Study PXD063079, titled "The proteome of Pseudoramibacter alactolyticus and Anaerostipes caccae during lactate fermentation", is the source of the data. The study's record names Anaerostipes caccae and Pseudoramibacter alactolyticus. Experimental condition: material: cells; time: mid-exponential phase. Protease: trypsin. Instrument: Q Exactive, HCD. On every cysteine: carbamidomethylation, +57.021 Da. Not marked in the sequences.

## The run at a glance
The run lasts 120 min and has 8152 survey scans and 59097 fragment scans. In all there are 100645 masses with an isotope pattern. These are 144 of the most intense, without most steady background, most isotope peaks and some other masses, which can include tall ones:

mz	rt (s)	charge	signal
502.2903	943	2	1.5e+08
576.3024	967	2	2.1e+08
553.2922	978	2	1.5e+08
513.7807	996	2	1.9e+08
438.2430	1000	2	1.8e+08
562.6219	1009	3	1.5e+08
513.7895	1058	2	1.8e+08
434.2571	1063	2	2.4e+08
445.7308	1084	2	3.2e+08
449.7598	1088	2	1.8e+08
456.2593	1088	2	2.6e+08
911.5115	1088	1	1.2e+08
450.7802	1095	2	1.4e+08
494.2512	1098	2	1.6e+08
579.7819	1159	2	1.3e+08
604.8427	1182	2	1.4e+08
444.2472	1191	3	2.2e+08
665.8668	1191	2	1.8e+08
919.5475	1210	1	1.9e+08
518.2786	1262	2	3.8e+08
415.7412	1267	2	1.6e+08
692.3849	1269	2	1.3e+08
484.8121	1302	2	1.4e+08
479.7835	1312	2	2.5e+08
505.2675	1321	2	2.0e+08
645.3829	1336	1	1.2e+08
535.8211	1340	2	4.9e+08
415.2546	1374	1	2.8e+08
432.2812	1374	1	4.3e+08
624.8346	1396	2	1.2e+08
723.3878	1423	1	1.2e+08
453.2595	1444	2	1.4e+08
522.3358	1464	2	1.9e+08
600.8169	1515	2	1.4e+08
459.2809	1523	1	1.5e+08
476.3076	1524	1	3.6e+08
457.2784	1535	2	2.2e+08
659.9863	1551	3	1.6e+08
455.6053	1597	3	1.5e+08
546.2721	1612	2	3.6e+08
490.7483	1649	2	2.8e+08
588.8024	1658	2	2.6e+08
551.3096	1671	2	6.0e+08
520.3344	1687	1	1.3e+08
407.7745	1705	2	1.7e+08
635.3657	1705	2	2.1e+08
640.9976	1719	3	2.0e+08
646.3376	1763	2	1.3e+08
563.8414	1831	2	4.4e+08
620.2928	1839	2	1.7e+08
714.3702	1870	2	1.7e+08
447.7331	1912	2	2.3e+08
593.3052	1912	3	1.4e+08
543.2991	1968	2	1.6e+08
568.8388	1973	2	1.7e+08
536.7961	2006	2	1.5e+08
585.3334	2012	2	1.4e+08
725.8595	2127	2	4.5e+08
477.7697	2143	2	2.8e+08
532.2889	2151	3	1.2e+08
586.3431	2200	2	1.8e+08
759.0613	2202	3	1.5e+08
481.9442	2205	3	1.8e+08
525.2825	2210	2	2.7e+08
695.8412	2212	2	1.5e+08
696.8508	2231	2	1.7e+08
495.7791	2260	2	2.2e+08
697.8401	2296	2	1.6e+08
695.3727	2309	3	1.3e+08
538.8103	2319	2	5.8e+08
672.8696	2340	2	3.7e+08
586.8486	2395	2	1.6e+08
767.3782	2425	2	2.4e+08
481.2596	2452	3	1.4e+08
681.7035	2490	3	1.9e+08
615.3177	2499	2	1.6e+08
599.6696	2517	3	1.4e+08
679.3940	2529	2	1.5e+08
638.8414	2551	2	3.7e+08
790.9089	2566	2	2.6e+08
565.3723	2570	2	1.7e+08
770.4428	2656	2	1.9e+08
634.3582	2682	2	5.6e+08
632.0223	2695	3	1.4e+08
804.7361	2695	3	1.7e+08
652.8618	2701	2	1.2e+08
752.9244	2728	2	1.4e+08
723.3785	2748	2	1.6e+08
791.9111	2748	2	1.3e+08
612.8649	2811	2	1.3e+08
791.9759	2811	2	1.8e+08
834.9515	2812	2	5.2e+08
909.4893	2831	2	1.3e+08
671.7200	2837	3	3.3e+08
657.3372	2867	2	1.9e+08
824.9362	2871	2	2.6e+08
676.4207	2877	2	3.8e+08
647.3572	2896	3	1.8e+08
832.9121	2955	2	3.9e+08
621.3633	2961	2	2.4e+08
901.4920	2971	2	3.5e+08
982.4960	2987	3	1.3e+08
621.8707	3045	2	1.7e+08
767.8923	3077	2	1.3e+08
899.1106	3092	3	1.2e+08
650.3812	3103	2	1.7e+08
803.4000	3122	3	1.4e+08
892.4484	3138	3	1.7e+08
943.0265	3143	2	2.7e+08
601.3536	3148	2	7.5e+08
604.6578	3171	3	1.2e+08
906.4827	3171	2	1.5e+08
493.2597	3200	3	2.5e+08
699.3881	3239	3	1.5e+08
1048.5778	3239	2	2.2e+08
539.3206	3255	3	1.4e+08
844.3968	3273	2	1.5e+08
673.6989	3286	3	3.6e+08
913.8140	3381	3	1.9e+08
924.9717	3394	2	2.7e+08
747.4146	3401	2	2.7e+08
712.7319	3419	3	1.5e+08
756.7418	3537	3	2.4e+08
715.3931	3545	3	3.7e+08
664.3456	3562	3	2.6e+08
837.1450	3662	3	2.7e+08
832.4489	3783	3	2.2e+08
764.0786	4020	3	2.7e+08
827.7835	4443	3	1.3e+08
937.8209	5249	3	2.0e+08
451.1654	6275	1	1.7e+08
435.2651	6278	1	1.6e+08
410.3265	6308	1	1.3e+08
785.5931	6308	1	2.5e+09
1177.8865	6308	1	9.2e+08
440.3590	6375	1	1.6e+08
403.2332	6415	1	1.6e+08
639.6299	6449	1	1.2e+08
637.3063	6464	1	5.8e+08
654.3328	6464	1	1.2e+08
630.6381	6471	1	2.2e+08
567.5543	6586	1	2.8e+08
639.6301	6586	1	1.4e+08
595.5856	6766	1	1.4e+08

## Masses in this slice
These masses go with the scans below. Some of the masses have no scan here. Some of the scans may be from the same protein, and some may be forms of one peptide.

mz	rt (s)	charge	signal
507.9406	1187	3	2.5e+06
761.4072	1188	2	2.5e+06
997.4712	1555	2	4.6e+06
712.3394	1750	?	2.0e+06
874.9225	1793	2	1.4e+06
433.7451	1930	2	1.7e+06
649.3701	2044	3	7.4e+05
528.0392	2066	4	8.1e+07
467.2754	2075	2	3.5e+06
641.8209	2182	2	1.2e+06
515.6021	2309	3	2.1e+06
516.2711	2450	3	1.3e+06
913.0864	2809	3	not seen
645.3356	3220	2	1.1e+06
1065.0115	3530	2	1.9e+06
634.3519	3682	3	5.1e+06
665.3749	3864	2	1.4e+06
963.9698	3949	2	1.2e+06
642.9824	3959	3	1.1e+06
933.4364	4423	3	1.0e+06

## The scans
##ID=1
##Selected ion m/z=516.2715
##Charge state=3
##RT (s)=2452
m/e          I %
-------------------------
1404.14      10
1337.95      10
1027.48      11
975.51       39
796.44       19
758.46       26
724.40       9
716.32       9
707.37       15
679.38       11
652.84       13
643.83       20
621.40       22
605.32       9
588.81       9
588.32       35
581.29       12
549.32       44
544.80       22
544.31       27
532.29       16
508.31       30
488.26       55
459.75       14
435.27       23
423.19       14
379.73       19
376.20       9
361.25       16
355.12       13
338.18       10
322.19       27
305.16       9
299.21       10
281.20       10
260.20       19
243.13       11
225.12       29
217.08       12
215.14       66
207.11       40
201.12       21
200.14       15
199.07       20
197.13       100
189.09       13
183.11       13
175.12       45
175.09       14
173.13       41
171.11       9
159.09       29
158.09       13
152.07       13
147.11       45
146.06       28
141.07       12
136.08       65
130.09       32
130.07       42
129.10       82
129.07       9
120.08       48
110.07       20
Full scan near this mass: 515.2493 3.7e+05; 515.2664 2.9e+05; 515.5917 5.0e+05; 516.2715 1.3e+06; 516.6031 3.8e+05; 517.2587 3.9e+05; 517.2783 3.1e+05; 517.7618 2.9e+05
Best hit: ELESLGCHIFTIK
P(correct): 99%
Source protein: Pyruvate carboxylase (pyc, B0MJ44, Anaerostipes caccae)
Annotation: 110.07 (immonium H); 120.08 (immonium F); 129.10 (y1-H2O); 130.09 (y1-NH3); 147.11 (y1); 215.14 (a2); 225.12 (b2-H2O); 243.13 (b2); 260.20 (y2); 355.12 (internal GCH); 361.25 (y3); 379.73 (y6 2+); 459.75 (y7 2+); 488.26 (y8 2+); 508.31 (y4); 544.80 (y9 2+); 588.32 (y10 2+); 621.40 (y5); 643.83 (y11-H2O 2+); 652.84 (y11 2+); 758.46 (y6); 975.51 (y8)

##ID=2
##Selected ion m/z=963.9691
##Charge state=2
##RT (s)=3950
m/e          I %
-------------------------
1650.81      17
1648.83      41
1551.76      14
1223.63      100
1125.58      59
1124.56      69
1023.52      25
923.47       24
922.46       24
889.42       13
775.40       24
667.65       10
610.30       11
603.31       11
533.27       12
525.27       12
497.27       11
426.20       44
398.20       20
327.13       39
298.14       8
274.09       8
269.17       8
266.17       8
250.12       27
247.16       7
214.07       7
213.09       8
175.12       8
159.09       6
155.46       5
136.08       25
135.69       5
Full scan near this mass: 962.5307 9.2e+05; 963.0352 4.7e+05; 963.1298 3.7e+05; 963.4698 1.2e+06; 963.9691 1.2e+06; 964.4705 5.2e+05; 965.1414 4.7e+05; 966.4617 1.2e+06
Best hit: NYPDNVVTTFIEEAASR selected as M+1
P(correct): 99%
Source protein: Pyruvate carboxylase (pyc, B0MJ44, Anaerostipes caccae)
Annotation: 136.08 (immonium Y); 175.12 (y1); 213.09 (internal PD); 250.12 (a2); 327.13 (internal PDN); 426.20 (internal PDNV); 525.27 (internal PDNVV); 533.27 (y5); 603.31 (y11-H2O 2+); 775.40 (y7); 922.46 (y8); 1023.52 (y9); 1124.56 (y10); 1223.63 (y11); 1551.76 (y14); 1648.83 (y15)

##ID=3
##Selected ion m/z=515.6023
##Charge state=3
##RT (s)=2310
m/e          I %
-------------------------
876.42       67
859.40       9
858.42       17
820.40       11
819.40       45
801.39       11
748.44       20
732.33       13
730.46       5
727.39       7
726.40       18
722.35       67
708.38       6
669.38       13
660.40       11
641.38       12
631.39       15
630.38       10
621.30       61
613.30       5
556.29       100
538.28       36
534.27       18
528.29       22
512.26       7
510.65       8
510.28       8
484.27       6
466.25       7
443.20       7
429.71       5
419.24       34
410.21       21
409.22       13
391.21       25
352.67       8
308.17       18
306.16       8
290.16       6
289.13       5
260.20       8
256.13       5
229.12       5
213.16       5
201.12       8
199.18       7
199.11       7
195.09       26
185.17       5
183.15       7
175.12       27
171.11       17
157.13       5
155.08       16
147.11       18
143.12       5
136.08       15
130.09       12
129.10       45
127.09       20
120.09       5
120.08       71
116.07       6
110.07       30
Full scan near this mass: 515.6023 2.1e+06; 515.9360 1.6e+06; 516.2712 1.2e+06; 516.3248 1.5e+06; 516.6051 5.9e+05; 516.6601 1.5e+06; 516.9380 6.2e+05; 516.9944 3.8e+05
Best hit: HGITFIGPTSDIMR
P(correct): 99%
Source protein: Pyruvate carboxylase (pyc, B0MJ44, Anaerostipes caccae)
Annotation: 110.07 (immonium H); 120.08 (immonium F); 127.09 (internal GP-CO); 143.12 (internal GI-CO); 155.08 (internal GP); 171.11 (internal GI); 175.12 (y1); 195.09 (b2); 199.11 (internal PT); 201.12 (internal DI-CO); 229.12 (internal DI); 256.13 (internal GPT); 289.13 (y2-NH3); 290.16 (b3-H2O); 306.16 (y2); 308.17 (b3); 352.67 (y6-H2O 2+); 391.21 (b4-H2O); 409.22 (b4); 410.21 (y7 2+); 419.24 (y3); 429.71 (y8-H2O 2+); 528.29 (a5); 534.27 (y4); 538.28 (b5-H2O); 556.29 (b5); 621.30 (y5); 641.38 (a6); 669.38 (b6); 708.38 (b7-H2O); 722.35 (y6); 726.40 (b7); 801.39 (y7-H2O); 819.40 (y7); 858.42 (y8-H2O); 859.40 (y8-NH3); 876.42 (y8)

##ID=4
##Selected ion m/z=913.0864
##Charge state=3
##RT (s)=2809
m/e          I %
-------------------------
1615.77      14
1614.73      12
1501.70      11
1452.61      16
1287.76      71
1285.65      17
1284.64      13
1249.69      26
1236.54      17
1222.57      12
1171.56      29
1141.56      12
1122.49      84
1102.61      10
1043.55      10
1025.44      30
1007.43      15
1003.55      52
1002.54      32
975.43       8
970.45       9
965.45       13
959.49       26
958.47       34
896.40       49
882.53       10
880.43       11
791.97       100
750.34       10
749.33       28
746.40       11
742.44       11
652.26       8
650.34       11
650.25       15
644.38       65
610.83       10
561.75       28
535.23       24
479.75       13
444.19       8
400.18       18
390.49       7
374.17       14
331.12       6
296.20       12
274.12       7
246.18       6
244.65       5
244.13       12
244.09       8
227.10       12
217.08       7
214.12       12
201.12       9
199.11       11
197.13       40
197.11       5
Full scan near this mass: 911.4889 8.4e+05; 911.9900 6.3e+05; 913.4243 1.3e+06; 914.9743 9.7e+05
Best hit: NVDAIHPGYGFLSENPEFVDACER selected as M+1
P(correct): 99%
Source protein: Pyruvate carboxylase (pyc, B0MJ44, Anaerostipes caccae)
Annotation: 214.12 (b2); 374.17 (internal PEF); 400.18 (b4); 535.23 (y4); 561.75 (y9 2+); 650.34 (b6); 749.33 (y6); 896.40 (y7); 1007.43 (y8-H2O); 1025.44 (y8); 1122.49 (y9); 1171.56 (b11); 1236.54 (y10); 1284.64 (b12); 1285.65 (b12 13C); 1452.61 (y12)

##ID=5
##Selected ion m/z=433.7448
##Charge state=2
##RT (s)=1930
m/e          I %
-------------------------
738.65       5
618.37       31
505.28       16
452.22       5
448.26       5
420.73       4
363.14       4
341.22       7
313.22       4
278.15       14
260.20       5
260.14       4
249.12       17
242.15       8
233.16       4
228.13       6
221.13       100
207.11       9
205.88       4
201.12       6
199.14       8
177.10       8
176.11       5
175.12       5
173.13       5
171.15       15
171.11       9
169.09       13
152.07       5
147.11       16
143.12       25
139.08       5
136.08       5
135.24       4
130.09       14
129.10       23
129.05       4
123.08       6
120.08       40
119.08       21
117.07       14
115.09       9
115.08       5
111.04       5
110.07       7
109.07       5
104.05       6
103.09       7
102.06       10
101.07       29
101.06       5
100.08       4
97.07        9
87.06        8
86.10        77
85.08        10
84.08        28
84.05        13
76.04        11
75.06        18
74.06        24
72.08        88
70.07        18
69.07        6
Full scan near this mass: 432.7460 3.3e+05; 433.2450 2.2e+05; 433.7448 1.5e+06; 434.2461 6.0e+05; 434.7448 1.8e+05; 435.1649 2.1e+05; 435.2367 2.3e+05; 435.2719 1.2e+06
Best hit: TFLGAVMK
P(correct): 99%
Source protein: Pyruvate carboxylase (pyc, B0MJ44, Anaerostipes caccae)
Annotation: 72.08 (immonium V); 74.06 (a1); 84.08 (immonium K-NH3); 86.10 (immonium L/I); 104.05 (immonium M); 120.08 (immonium F); 129.10 (y1-H2O); 130.09 (y1-NH3); 143.12 (internal LG-CO); 147.11 (y1); 171.11 (internal LG); 221.13 (a2); 228.13 (internal GAV); 242.15 (internal LGA); 249.12 (b2); 260.14 (y2-H2O); 278.15 (y2); 341.22 (internal LGAV); 448.26 (y4); 505.28 (y5); 618.37 (y6)

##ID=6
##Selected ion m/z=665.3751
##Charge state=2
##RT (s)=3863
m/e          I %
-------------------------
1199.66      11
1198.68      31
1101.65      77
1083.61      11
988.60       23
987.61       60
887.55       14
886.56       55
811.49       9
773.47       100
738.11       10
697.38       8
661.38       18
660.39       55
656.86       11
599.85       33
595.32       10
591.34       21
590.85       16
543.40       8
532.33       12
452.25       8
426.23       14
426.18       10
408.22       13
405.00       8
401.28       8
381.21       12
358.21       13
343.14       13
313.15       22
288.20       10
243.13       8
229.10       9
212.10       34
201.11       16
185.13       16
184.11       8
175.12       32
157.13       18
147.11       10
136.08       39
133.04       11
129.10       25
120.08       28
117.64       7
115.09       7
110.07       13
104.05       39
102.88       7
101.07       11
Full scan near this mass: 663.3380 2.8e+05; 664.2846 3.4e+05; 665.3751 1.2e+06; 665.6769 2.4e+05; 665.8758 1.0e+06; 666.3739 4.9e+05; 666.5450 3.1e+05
Best hit: MPNTLIQMLLR
P(correct): 99%
Source protein: Pyruvate carboxylase (pyc, B0MJ44, Anaerostipes caccae)
Annotation: 101.07 (immonium Q); 104.05 (immonium M); 175.12 (y1); 201.11 (a2); 212.10 (internal PN); 229.10 (b2); 288.20 (y2); 313.15 (internal PNT); 343.14 (b3); 401.28 (y3); 426.18 (b4-H2O); 426.23 (internal PNTL); 532.33 (y4); 590.85 (y10-H2O 2+); 591.34 (y10-NH3 2+); 599.85 (y10 2+); 656.86 (p-NH3 2+); 660.39 (y5); 773.47 (y6); 886.56 (y7); 987.61 (y8); 1083.61 (y9-H2O); 1101.65 (y9); 1198.68 (y10)

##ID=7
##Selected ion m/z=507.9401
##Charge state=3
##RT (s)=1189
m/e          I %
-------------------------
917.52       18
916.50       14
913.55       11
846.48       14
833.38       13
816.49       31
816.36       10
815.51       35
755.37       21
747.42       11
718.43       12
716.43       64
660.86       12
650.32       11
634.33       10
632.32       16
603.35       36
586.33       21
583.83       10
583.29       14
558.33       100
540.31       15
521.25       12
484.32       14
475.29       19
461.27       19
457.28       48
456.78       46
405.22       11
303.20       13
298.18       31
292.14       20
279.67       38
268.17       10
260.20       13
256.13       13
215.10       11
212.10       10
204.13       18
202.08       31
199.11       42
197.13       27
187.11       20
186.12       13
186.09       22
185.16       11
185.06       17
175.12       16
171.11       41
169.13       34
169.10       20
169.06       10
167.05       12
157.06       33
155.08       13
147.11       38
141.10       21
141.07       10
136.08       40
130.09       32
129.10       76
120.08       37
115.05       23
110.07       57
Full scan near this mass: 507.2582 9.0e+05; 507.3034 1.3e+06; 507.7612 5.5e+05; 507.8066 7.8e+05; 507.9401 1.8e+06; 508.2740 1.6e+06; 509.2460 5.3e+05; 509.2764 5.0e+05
Best hit: SNPGHLGSTIPGTVGK
P(correct): 99%
Source protein: Pyruvate carboxylase (pyc, B0MJ44, Anaerostipes caccae)
Annotation: 110.07 (immonium H); 129.10 (y1-H2O); 130.09 (y1-NH3); 147.11 (y1); 185.06 (b2-NH3); 186.12 (y2-H2O); 187.11 (y2-NH3); 202.08 (b2); 204.13 (y2); 256.13 (internal PGT); 268.17 (internal IPG); 279.67 (y6 2+); 292.14 (internal PGH); 303.20 (y3); 405.22 (internal PGHL); 461.27 (y5); 540.31 (y6-H2O); 558.33 (y6); 583.83 (y12 2+); 660.86 (y14 2+); 833.38 (b9-H2O); 916.50 (y10)

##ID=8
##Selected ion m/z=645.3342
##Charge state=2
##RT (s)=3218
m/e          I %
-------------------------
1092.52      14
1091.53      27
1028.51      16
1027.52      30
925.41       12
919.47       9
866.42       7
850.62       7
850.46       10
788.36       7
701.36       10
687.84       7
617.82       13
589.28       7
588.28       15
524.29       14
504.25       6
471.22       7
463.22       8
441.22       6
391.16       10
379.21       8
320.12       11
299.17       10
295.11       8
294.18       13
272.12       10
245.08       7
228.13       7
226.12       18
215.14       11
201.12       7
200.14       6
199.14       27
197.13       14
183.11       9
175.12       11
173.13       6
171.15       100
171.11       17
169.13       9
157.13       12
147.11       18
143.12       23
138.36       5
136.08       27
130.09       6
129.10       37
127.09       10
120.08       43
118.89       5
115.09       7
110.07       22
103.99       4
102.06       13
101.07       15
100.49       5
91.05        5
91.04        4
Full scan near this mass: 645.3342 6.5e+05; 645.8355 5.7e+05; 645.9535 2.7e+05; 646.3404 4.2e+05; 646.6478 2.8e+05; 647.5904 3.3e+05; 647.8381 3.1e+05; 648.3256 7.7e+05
Best hit: VVGDFAIFM[+15.9949]FK
P(correct): 99%
Source protein: Pyruvate carboxylase (pyc, B0MJ44, Anaerostipes caccae)
Annotation: 120.08 (immonium F); 129.10 (y1-H2O); 130.09 (y1-NH3); 147.11 (y1); 171.15 (a2); 199.14 (b2); 272.12 (internal VGD); 294.18 (y2); 320.12 (internal GDF); 391.16 (internal GDFA); 441.22 (y3); 524.29 (y4-CH4SO); 588.28 (y4); 701.36 (y5); 919.47 (y7); 1027.52 (y9-CH4SO); 1091.53 (y9)

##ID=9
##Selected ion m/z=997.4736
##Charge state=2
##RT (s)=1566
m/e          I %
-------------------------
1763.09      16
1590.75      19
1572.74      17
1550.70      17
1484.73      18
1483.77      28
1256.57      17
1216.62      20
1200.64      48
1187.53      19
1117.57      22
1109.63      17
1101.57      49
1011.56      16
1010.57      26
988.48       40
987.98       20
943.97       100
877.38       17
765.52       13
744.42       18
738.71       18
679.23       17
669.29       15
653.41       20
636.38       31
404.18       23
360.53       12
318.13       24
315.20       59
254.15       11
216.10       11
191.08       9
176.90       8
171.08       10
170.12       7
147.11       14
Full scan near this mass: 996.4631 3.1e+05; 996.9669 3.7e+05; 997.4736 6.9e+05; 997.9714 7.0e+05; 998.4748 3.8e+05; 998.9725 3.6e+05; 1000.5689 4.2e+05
Best hit: no peptide assigned

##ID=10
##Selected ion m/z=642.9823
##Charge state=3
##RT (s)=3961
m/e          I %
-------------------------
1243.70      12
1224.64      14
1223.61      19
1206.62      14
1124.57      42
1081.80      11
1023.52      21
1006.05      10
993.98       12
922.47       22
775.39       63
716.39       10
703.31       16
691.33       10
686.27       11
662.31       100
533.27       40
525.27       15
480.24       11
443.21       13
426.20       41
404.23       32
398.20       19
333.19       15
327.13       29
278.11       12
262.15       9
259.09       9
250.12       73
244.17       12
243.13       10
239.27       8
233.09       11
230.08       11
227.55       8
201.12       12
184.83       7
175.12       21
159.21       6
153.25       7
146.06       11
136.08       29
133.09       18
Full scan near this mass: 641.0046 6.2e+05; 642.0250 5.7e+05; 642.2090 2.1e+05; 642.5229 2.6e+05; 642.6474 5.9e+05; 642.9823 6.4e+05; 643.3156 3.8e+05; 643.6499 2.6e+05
Best hit: NYPDNVVTTFIEEAASR selected as M+1
P(correct): 99%
Source protein: Pyruvate carboxylase (pyc, B0MJ44, Anaerostipes caccae)
Annotation: 136.08 (immonium Y); 175.12 (y1); 201.12 (internal VT); 230.08 (internal DN); 243.13 (internal IE); 250.12 (a2); 259.09 (internal EE); 262.15 (y2); 278.11 (b2); 327.13 (internal PDN); 333.19 (y3); 404.23 (y4); 426.20 (internal PDNV); 443.21 (internal IEEA); 533.27 (y5); 662.31 (y6); 686.27 (b6-NH3); 703.31 (b6); 775.39 (y7); 922.47 (y8); 1023.52 (y9); 1124.57 (y10); 1206.62 (y11-NH3); 1223.61 (y11)

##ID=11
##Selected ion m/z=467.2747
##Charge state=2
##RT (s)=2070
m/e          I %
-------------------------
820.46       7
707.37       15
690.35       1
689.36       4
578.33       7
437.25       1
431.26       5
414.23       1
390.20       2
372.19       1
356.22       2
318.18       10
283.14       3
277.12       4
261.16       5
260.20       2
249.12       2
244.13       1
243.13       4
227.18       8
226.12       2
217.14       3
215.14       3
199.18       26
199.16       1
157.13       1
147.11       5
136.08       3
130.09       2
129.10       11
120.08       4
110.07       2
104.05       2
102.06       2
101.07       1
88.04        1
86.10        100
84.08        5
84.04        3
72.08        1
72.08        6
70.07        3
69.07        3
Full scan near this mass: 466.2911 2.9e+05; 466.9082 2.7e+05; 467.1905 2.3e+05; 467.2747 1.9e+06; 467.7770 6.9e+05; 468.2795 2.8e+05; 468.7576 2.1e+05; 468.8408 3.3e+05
Best hit: ILEFLGNK
P(correct): 99%
Source protein: Pyruvate carboxylase (pyc, B0MJ44, Anaerostipes caccae)
Annotation: 84.04 (immonium E-H2O); 84.08 (immonium K-NH3); 86.10 (immonium L/I); 102.06 (immonium E); 120.08 (immonium F); 129.10 (y1-H2O); 130.09 (y1-NH3); 147.11 (y1); 199.18 (a2); 215.14 (internal LE-CO); 227.18 (b2); 243.13 (internal LE); 244.13 (y2-NH3); 249.12 (internal EF-CO); 261.16 (y2); 277.12 (internal EF); 318.18 (y3); 356.22 (b3); 372.19 (internal LEF-H2O); 390.20 (internal LEF); 414.23 (y4-NH3); 431.26 (y4); 578.33 (y5); 689.36 (y6-H2O); 690.35 (y6-NH3); 707.37 (y6); 820.46 (y7)

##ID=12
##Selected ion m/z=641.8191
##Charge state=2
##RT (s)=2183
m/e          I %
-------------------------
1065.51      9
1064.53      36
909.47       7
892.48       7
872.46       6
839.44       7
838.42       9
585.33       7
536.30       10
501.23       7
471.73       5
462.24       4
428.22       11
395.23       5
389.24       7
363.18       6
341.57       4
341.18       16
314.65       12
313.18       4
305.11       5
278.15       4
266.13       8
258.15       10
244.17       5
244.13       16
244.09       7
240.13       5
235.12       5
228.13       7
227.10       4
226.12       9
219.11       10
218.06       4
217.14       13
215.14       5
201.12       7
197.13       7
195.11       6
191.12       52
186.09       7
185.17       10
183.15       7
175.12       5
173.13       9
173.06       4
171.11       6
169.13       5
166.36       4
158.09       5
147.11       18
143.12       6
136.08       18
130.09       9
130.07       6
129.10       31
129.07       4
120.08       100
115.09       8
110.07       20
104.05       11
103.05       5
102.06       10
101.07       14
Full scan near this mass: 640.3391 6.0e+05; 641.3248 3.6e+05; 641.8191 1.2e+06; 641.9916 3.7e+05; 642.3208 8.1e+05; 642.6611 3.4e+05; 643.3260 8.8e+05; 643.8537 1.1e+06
Best hit: AFGDDQIFIEK
P(correct): 75%
Runners-up: none of these (25%)
Source protein: Pyruvate carboxylase (pyc, B0MJ44, Anaerostipes caccae), if the peptide is right
Annotation: 101.07 (immonium Q); 102.06 (immonium E); 120.08 (immonium F); 129.10 (y1-H2O); 130.09 (y1-NH3); 147.11 (y1); 191.12 (a2); 219.11 (b2); 258.15 (y2-H2O); 389.24 (y3); 536.30 (y4); 892.48 (y7); 1064.53 (y9)

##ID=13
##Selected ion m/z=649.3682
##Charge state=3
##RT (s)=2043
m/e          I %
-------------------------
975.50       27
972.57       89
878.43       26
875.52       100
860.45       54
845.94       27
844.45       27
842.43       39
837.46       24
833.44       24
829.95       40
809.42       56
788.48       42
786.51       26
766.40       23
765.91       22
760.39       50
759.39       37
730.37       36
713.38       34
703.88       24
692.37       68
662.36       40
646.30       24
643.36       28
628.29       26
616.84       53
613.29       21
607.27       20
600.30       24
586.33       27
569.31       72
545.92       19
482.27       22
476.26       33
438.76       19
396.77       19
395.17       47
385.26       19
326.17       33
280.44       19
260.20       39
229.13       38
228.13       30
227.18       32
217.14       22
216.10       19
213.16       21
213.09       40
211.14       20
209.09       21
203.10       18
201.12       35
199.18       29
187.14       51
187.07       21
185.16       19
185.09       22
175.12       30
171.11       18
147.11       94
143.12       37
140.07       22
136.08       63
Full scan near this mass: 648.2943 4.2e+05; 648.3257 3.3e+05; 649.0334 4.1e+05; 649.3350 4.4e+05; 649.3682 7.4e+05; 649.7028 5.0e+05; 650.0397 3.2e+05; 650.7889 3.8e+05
Best hit: KGEETTLTIGEGKDLIIK selected as M+1
P(correct): 99%
Source protein: Pyruvate carboxylase (pyc, B0MJ44, Anaerostipes caccae)
Annotation: 147.11 (y1); 187.14 (y3 2+); 260.20 (y2); 600.30 (b12-NH3 2+); 628.29 (b6-H2O); 643.36 (p-NH3 3+); 646.30 (b6); 730.37 (b14 2+); 759.39 (b7); 760.39 (b7 13C); 786.51 (y7); 842.43 (b8-H2O); 860.45 (b8); 972.57 (y9)

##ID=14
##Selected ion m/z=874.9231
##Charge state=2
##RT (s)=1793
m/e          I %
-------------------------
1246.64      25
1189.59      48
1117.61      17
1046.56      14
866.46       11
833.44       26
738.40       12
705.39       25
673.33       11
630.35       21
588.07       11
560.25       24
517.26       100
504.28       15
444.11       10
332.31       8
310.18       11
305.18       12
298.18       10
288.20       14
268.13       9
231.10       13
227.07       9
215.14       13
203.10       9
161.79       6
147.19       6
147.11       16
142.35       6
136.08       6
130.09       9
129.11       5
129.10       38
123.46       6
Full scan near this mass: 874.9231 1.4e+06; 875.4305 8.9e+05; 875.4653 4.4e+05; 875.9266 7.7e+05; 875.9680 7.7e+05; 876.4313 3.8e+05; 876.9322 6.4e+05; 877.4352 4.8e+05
Best hit: ITTEDPSNNFLPDTGK
P(correct): 90%
Source protein: Pyruvate carboxylase (pyc, B0MJ44, Anaerostipes caccae)
Annotation: 129.10 (y1-H2O); 130.09 (y1-NH3); 147.11 (y1); 203.10 (internal TT); 215.14 (b2); 231.10 (internal TE); 298.18 (b3-H2O); 305.18 (y3); 517.26 (y5); 560.25 (b5); 630.35 (y6); 673.33 (internal PSNNFL); 1189.59 (y11)
Another precursor seems to contribute: EFKVEANVGAPQVAYK (2+, m/z 875.46): 310.18 (y2); 504.28 (b4); 1046.56 (y10); 1117.61 (y11); 1246.64 (y12)

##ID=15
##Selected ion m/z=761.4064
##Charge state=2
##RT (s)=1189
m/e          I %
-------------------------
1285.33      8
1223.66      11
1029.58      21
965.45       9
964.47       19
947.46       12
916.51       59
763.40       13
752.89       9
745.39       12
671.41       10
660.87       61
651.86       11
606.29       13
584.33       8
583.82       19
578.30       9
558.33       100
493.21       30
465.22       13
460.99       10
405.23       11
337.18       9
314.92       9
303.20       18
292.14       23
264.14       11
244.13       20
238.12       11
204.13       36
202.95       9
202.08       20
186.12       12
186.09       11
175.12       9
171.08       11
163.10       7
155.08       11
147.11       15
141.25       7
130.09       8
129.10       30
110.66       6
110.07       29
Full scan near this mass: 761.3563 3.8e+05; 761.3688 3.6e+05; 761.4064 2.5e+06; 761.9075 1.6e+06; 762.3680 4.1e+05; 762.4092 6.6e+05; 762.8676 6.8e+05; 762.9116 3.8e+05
The same neutral mass as scan 7, in a different charge state and at about the same time. Shared peaks include scan 7's b2, y1, y2, y3, y6, y10, y12 2+ and y14 2+.
Best hit: SNPGHLGSTIPGTVGK
P(correct): 99%
Source protein: Pyruvate carboxylase (pyc, B0MJ44, Anaerostipes caccae)
Annotation: 110.07 (immonium H); 129.10 (y1-H2O); 130.09 (y1-NH3); 147.11 (y1); 155.08 (internal PG); 186.12 (y2-H2O); 202.08 (b2); 204.13 (y2); 292.14 (internal PGH); 303.20 (y3); 465.22 (a5); 493.21 (b5); 558.33 (y6); 583.82 (y12 2+); 606.29 (b6); 651.86 (y14-H2O 2+); 660.87 (y14 2+); 671.41 (y7); 752.89 (p-NH3 2+); 916.51 (y10); 947.46 (b10-NH3); 964.47 (b10); 1029.58 (y11); 1223.66 (y13)

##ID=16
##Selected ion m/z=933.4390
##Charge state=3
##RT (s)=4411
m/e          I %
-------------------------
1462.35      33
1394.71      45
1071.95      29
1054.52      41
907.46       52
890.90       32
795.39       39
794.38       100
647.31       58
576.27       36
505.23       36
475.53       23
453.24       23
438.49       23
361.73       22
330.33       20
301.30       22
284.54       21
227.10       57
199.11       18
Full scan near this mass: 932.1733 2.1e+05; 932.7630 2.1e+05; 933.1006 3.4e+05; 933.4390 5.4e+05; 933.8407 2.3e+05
Best hit: SGQCYTTFIEDTPELFLFAASQDR selected as M+2
P(correct): 90%
Source protein: Pyruvate carboxylase (pyc, B0MJ44, Anaerostipes caccae)
Annotation: 199.11 (internal TP); 227.10 (internal PE); 505.23 (y4); 576.27 (y5); 647.31 (y6); 794.38 (y7); 907.46 (y8); 1054.52 (y9)

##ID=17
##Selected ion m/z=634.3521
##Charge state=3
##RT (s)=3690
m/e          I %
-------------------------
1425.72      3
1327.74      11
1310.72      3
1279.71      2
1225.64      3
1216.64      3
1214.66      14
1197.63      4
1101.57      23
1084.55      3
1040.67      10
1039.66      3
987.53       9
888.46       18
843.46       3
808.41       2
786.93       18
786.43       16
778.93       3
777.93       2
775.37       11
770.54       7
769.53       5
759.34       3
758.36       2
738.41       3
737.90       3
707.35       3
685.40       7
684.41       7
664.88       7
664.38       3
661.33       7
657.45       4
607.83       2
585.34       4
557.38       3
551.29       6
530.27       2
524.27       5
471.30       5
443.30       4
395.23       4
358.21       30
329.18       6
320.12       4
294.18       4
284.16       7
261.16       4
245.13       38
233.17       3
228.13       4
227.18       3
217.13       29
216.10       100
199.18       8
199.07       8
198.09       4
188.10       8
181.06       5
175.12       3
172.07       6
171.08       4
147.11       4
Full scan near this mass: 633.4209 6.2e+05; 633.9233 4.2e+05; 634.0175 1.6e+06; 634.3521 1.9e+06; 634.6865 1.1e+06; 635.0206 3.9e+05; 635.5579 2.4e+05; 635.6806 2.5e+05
Best hit: TNIPFLINVLNHETFK selected as M+1
P(correct): 99%
Source protein: Pyruvate carboxylase (pyc, B0MJ44, Anaerostipes caccae)
Annotation: 147.11 (y1); 188.10 (a2); 198.09 (b2-H2O); 199.07 (b2-NH3); 199.18 (internal LI-CO); 216.10 (b2); 217.13 (internal PF-CO); 227.18 (internal LI); 228.13 (internal NI); 233.17 (internal FL-CO); 245.13 (internal PF); 261.16 (internal FL); 294.18 (y2); 329.18 (b3); 358.21 (internal IPF); 395.23 (y3); 524.27 (y4); 551.29 (y9 2+); 585.34 (internal PFLIN); 607.83 (y10 2+); 661.33 (y5); 664.38 (y11 2+); 664.88 (y11 2+ 13C); 684.41 (internal PFLINV); 737.90 (y12 2+); 775.37 (y6); 777.93 (y13-NH3 2+); 786.43 (y13 2+); 786.93 (y13 2+ 13C); 888.46 (y7); 987.53 (y8); 1084.55 (y9-NH3); 1101.57 (y9); 1197.63 (y10-NH3); 1214.66 (y10); 1310.72 (y11-NH3); 1327.74 (y11)

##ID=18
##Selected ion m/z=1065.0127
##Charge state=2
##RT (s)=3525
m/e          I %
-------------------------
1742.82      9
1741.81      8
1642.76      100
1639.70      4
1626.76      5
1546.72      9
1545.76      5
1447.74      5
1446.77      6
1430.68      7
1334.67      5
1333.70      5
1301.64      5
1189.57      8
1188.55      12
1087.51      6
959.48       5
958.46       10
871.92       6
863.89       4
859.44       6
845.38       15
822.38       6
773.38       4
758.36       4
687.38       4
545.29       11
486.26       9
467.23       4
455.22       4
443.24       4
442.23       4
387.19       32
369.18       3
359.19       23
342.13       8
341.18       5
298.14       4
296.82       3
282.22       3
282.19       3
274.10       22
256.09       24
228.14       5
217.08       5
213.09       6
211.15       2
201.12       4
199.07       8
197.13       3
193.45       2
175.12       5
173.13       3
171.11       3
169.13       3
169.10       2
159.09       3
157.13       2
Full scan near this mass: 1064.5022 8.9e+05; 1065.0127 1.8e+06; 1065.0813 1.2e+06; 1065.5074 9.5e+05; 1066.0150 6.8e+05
Best hit: DTGLVPDELTELSQYYER selected as M+1
P(correct): 99%
Source protein: Pyruvate carboxylase (pyc, B0MJ44, Anaerostipes caccae)
Annotation: 169.13 (internal VP-CO); 171.11 (internal GL); 173.13 (internal LS-CO); 175.12 (y1); 197.13 (internal VP); 199.07 (b2-H2O); 201.12 (internal LS); 213.09 (internal PD); 217.08 (b2); 256.09 (b3-H2O); 274.10 (b3); 342.13 (internal PDE); 359.19 (a4); 369.18 (b4-H2O); 387.19 (b4); 467.23 (y3); 486.26 (b5); 845.38 (y6); 958.46 (y7); 1087.51 (y8); 1188.55 (y9); 1301.64 (y10); 1430.68 (y11); 1642.76 (y13); 1741.81 (y14); 1742.82 (y14 13C)

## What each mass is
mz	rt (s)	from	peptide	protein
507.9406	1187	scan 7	SNPGHLGSTIPGTVGK	pyc
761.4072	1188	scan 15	SNPGHLGSTIPGTVGK	pyc
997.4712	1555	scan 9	unknown	-
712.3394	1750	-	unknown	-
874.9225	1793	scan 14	ITTEDPSNNFLPDTGK	pyc
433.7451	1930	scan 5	TFLGAVMK	pyc
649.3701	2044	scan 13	KGEETTLTIGEGKDLIIK selected as M+1	pyc
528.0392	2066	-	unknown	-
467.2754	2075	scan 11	ILEFLGNK	pyc
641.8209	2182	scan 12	AFGDDQIFIEK (uncertain)	pyc, if the peptide is right
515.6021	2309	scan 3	HGITFIGPTSDIMR	pyc
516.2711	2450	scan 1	ELESLGCHIFTIK	pyc
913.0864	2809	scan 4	NVDAIHPGYGFLSENPEFVDACER selected as M+1	pyc
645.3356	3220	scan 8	VVGDFAIFM[+15.9949]FK	pyc
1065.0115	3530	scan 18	DTGLVPDELTELSQYYER selected as M+1	pyc
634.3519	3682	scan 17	TNIPFLINVLNHETFK selected as M+1	pyc
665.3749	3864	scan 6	MPNTLIQMLLR	pyc
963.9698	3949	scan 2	NYPDNVVTTFIEEAASR selected as M+1	pyc
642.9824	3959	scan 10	NYPDNVVTTFIEEAASR selected as M+1	pyc
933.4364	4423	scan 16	SGQCYTTFIEDTPELFLFAASQDR selected as M+2	pyc

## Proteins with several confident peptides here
- Scans 1, 2, 3, 4, 5, 6, 7, 8, 10, 11, 13, 14, 15, 16, 17 and 18: 14 peptides of Pyruvate carboxylase (pyc, B0MJ44, Anaerostipes caccae). These scans cover residues 79-116, 350-365, 407-414, 429-468, 472-479, 602-612, 621-637, 697-709, 790-807, 878-888, 1015-1032 and 1078-1093 of its 1153 residues. Scan 12 may belong here too.